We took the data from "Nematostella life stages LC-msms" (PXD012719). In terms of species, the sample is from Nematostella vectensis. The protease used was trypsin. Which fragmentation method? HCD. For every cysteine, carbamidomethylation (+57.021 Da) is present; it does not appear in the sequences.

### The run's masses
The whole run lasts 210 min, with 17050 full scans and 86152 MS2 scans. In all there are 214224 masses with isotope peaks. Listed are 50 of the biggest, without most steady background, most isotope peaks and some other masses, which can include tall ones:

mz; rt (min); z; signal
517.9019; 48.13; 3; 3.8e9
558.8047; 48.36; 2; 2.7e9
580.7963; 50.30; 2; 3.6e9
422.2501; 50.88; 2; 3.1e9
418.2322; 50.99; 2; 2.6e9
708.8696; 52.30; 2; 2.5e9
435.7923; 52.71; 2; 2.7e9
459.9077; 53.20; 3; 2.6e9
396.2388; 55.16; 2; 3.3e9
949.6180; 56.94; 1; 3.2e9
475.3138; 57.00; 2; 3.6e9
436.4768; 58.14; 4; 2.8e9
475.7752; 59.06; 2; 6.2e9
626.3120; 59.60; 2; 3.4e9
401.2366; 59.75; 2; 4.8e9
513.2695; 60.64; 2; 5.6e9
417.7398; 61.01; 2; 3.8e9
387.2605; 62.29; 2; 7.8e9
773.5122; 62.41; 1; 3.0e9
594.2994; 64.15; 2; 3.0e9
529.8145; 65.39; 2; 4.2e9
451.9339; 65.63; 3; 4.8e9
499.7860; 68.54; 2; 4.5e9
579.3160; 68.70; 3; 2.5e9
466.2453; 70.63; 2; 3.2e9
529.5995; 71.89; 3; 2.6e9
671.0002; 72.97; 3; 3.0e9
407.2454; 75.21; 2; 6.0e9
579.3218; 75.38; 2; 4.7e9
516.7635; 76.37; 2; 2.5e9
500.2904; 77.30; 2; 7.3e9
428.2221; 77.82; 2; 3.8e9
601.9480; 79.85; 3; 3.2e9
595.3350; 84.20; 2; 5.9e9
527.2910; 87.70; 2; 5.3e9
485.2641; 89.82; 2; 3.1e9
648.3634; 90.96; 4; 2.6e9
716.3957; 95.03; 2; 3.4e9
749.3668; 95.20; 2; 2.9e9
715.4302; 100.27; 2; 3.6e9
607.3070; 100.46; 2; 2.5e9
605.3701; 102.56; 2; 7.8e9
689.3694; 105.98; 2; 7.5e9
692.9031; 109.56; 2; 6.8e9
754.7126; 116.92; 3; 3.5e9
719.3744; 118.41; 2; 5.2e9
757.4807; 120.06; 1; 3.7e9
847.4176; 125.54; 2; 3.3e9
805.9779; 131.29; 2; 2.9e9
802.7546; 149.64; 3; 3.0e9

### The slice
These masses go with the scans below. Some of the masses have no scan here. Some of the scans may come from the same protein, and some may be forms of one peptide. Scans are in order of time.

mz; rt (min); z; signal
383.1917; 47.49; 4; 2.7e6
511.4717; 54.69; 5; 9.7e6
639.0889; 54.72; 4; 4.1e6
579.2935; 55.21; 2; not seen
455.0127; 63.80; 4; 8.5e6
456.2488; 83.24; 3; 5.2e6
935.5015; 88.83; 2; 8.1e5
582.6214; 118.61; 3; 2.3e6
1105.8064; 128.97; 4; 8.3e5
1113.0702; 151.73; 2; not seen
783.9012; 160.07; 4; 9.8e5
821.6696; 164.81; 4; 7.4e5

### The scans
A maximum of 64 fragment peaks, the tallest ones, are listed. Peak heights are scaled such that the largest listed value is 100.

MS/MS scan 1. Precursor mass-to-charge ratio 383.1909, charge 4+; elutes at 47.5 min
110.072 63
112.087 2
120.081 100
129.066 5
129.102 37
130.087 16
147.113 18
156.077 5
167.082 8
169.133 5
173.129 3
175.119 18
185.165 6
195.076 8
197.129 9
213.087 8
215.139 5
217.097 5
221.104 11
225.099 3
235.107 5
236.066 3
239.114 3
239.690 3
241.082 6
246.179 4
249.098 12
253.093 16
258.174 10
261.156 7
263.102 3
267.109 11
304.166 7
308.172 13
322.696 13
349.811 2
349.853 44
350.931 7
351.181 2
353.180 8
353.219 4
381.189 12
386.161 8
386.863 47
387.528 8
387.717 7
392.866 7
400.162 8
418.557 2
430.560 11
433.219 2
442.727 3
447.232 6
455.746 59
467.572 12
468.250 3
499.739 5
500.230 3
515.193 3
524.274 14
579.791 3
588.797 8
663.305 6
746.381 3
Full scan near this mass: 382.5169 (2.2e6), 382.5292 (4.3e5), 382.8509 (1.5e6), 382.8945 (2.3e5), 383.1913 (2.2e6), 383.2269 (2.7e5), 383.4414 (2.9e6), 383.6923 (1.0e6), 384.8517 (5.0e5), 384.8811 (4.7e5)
Interpreted peaks: 175.119 y1, 258.174 y4^2, 322.696 y5^2, 455.746 y7^2, 304.166 y7^3, 524.274 y8^2, 349.853 y8^3, 588.797 y9^2, 392.866 y9^3, 430.560 y10^3, 241.082 b2, 447.232 y7-17^2, 579.791 y9-18^2, 213.087 a2, 110.072 imm. H, 112.087 imm. R-17
Top hit: [Gln->pyro-Glu]-QEIEHHEEAIRR [99%]

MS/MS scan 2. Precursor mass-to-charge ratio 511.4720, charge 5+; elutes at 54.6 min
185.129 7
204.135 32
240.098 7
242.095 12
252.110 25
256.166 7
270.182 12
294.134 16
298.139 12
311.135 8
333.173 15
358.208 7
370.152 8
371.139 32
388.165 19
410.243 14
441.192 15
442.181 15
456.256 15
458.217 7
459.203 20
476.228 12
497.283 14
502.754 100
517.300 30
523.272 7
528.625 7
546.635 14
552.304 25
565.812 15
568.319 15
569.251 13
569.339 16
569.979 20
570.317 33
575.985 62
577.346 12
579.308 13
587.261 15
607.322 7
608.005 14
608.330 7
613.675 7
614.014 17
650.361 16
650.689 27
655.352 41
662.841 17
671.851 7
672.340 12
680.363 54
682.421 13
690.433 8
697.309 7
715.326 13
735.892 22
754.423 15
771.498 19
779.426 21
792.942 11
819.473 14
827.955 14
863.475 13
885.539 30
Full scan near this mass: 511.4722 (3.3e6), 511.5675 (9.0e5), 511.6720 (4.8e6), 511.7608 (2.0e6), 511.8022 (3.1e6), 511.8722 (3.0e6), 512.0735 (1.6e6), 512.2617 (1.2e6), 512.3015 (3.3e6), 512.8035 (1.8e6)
Interpreted peaks: 456.256 y4, 569.339 y5, 682.421 y6, 819.473 y7, 410.243 y7^2, 607.322 y10^2, 671.851 y11^2, 735.892 y12^2, 528.625 y13^3, 827.955 y14^2, 552.304 y14^3, 863.475 y15^2, 575.985 y15^3, 613.675 y16^3, 388.165 b3, 459.203 b4, 587.261 b5, 715.326 b6, 662.841 y11-18^2, 242.095 b2-18, 370.152 b3-18, 371.139 b3-17, 441.192 b4-18, 442.181 b4-17, 569.251 b5-18, 697.309 b6-18, 256.166 LAA internal
Top hit: QMQAQQLAALKEHQEHLIATHK [99%]
Looks chimeric with: HNVLLLEGK, charge 2, m/z 511.80; its peaks: 204.135 y2, 252.110 b2, 577.346 b5, 690.433 b6, 771.498 y7, 885.539 y8

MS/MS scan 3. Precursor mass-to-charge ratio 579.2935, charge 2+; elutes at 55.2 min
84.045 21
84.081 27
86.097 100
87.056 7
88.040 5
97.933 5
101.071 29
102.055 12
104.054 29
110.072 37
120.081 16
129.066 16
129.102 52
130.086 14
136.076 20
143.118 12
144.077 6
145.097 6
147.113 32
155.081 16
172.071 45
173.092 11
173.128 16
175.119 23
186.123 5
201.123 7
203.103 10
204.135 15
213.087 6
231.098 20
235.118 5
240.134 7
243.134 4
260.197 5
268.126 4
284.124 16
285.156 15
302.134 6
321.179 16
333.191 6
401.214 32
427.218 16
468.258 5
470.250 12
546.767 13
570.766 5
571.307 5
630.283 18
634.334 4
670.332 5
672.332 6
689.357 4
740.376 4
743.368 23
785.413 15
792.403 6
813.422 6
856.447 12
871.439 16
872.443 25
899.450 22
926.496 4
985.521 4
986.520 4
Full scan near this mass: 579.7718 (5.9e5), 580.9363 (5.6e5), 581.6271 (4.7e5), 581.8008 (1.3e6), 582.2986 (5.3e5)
Interpreted peaks: 175.119 y1, 401.214 y3, 630.283 y5, 743.368 y6, 856.447 y7, 173.092 b2, 302.134 b3, 155.081 b2-18, 284.124 b3-18, 145.097 a2, 84.045 imm. E-18, 86.097 imm. L/I, 87.056 imm. N, 88.040 imm. D, 102.055 imm. E
Top hit: ATELLNDPER [99%]

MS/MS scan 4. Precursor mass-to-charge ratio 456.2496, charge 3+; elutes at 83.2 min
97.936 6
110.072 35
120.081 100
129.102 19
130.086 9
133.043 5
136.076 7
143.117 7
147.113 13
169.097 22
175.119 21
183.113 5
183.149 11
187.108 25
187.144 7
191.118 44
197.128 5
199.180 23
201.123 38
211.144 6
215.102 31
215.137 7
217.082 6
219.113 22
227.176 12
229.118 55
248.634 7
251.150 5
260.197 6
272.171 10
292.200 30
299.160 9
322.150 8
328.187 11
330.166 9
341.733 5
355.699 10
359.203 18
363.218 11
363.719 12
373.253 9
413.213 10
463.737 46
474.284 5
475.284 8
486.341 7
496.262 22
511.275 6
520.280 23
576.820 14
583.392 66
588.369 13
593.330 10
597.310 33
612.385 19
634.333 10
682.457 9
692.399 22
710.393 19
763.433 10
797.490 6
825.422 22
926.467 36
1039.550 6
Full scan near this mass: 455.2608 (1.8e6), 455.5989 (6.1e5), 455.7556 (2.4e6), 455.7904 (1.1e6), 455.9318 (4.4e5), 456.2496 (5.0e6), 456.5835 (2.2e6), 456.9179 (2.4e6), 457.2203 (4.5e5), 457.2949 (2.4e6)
Interpreted peaks: 175.119 y1, 272.171 y2, 359.203 y3, 496.262 y4, 248.634 y4^2, 597.310 y5, 299.160 y5^2, 710.393 y6, 355.699 y6^2, 825.422 y7, 413.213 y7^2, 926.467 y8, 463.737 y8^2, 1039.550 y9, 520.280 y9^2, 576.820 y10^2, 634.333 y11^2, 215.102 b2, 328.187 b3, 511.275 y9-18^2, 187.108 a2, 322.150 HSP internal, 330.166 LTD internal, 110.072 imm. H
Top hit: VDLLTDITHSPR [99%]

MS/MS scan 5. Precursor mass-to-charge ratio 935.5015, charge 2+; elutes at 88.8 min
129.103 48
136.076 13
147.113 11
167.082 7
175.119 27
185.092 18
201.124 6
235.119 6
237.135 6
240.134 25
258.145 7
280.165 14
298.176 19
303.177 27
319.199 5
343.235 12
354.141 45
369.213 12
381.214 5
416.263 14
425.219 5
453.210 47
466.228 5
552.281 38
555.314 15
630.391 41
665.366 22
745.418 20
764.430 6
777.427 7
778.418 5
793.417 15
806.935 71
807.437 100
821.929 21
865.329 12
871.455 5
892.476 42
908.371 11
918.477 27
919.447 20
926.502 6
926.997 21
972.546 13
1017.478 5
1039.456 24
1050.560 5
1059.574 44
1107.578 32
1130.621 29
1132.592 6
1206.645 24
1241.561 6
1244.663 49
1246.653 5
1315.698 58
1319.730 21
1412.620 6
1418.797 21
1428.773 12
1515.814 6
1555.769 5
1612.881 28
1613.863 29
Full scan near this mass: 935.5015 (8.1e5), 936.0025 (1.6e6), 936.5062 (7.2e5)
Interpreted peaks: 175.119 y1, 303.177 y3, 416.263 y4, 630.391 y6, 745.418 y7, 972.546 y9, 1059.574 y10, 1130.621 y11, 1244.663 y12, 1315.698 y13, 1428.773 y14, 1515.814 y15, 1612.881 y16, 806.935 y16^2, 871.455 y17^2, 258.145 b2, 555.314 b5, 240.134 b2-18, 793.417 b8-18, 1107.578 b11-18, 926.502 p-18^2, 926.997 p-17^2, 167.082 PS-18 internal, 185.092 PS internal, 201.124 SI internal, 280.165 PSI-18 internal, 298.176 PSI internal, 369.213 PSIA internal, 807.437 y16^2 M+1
Top hit: KEPSIANASNIDTLLGAR [99%]

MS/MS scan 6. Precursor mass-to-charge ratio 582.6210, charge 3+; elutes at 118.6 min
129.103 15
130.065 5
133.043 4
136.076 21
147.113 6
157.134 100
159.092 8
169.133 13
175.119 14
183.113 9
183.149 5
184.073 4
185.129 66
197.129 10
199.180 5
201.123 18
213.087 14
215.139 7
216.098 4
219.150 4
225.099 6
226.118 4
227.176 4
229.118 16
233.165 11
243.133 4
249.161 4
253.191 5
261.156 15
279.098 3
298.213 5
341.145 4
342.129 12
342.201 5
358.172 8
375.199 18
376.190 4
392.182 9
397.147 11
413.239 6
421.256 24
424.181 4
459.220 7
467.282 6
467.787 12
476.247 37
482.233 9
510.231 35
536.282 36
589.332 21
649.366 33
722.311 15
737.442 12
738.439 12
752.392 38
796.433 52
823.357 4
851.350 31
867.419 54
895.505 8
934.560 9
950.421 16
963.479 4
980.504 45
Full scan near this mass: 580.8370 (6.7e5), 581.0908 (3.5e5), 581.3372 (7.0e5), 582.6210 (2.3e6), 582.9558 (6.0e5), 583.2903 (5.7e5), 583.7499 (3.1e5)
Interpreted peaks: 175.119 y1, 421.256 y3, 536.282 y4, 649.366 y5, 796.433 y6, 895.505 y7, 225.099 b2, 397.147 b4, 510.231 b5, 722.311 b7, 851.350 b8, 950.421 b9, 482.233 a5, 823.357 a8, 342.129 PDE internal
Top hit: HSGDLPDEVFLDFVR [99%]

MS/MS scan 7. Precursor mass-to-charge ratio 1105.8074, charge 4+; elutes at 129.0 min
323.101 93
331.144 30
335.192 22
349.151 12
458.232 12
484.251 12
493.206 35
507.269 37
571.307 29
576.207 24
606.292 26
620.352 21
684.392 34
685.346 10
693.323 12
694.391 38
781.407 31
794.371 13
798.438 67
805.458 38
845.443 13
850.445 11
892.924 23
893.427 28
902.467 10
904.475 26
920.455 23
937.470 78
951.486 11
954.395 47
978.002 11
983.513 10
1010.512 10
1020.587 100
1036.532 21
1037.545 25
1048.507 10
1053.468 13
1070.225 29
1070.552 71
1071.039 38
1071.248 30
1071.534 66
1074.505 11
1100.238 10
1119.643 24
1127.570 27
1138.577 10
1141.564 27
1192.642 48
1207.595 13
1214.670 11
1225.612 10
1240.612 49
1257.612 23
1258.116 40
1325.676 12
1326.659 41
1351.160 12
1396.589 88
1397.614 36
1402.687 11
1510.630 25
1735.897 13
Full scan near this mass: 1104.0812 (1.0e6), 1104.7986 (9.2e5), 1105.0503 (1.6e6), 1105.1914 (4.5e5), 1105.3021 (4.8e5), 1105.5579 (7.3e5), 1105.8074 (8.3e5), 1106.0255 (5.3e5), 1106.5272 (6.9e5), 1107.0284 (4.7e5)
Interpreted peaks: no assignments
Top hit: no confident match

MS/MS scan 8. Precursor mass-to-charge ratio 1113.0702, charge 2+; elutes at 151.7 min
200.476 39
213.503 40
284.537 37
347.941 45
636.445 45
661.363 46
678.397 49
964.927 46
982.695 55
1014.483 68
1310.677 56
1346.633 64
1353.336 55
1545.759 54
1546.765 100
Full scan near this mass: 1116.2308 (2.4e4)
Interpreted peaks: no assignments
Top hit: unidentified

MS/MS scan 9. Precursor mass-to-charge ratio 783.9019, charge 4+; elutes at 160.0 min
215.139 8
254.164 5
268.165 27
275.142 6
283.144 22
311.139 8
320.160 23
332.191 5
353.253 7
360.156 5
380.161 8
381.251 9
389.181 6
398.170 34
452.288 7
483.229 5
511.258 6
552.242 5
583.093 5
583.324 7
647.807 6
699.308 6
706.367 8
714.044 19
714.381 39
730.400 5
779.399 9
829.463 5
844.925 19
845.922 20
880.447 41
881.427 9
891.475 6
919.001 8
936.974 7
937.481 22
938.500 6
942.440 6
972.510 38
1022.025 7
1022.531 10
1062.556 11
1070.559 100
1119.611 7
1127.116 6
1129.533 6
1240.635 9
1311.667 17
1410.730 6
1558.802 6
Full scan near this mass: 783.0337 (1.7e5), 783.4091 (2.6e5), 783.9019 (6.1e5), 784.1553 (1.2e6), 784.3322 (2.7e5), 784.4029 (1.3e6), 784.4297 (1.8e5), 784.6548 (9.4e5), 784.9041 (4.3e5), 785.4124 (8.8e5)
Interpreted peaks: 332.191 y3, 942.440 y9, 1240.635 y12, 1311.667 y13, 1410.730 y14, 779.399 y15^2, 844.925 y16^2, 880.447 y17^2, 936.974 y18^2, 972.510 y19^2, 1022.025 y20^2, 1070.559 y21^2, 714.044 y21^3, 1127.116 y22^2, 938.500 y26^3, 320.160 b3, 483.229 b4, 552.242 b5-18, 699.308 b6-18, 268.165 PVA internal, 283.144 FY-28 internal, 311.139 FY internal, 380.161 FYS-18 internal, 381.251 LPVA internal, 398.170 FYS internal, 452.288 PVALA internal, 511.258 SFYL internal, 583.324 PVALAM internal, 714.381 y21^3 M+1, 1022.531 y20^2 M+1
Top hit: TAFYSFYLPVALAMFVAGIKDEASHANAK [99%]

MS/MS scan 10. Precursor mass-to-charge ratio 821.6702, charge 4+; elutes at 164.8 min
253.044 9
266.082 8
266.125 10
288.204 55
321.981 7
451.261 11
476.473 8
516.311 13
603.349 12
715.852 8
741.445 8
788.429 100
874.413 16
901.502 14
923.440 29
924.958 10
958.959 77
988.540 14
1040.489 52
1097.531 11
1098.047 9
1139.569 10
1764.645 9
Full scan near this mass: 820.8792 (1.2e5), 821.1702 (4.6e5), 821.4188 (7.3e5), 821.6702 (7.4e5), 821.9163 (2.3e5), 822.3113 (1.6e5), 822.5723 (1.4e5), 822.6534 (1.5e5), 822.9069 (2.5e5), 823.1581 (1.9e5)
Interpreted peaks: 288.204 y2, 516.311 y4, 603.349 y5, 788.429 y7, 901.502 y8, 451.261 y8^2, 988.540 y9, 266.125 b2, 923.440 b15^2, 958.959 b16^2, 1040.489 b17^2
Top hit: HQSYYVDVVELFHEVAYLTSLGQSLDLR isolated at M+2 [90%]

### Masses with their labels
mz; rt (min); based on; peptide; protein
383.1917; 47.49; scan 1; [Gln->pyro-Glu]-QEIEHHEEAIRR; ATP synthase F1 subunit epsilon (A7SS84)
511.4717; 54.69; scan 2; QMQAQQLAALKEHQEHLIATHK; ATP synthase F1 subunit epsilon (A7SS84)
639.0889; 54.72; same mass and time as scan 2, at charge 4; QMQAQQLAALKEHQEHLIATHK; ATP synthase F1 subunit epsilon (A7SS84)
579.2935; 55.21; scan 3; ATELLNDPER; CCR4-NOT transcription complex subunit 1 (A7RRG5)
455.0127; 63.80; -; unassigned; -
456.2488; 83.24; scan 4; VDLLTDITHSPR; CCR4-NOT transcription complex subunit 1 (A7RRG5)
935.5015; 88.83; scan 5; KEPSIANASNIDTLLGAR; CCR4-NOT transcription complex subunit 1 (A7RRG5)
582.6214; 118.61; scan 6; HSGDLPDEVFLDFVR; Farnesyl pyrophosphate synthase (A7S5I7)
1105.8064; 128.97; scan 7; unassigned; -
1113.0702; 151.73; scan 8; unassigned; -
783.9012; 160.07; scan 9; TAFYSFYLPVALAMFVAGIKDEASHANAK; Farnesyl pyrophosphate synthase (A7S5I7)
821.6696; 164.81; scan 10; HQSYYVDVVELFHEVAYLTSLGQSLDLR isolated at M+2; Farnesyl pyrophosphate synthase (A7S5I7)

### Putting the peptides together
- Scans 1 and 2: 2 peptides of ATP synthase F1 subunit epsilon (NEMVEDRAFT_v1g247074, A7SS84). These scans cover residues 69-102 of its 121 residues.
- Scans 3, 4 and 5: 3 peptides of CCR4-NOT transcription complex subunit 1 (NEMVEDRAFT_v1g90783, A7RRG5). These scans cover residues 1048-1065, 1281-1290 and 2136-2147 of its 2363 residues.
- Scans 6, 9 and 10: 3 peptides of Farnesyl pyrophosphate synthase (NEMVEDRAFT_v1g185913, A7S5I7). These scans cover residues 153-180, 203-231 and 334-348 of its 355 residues.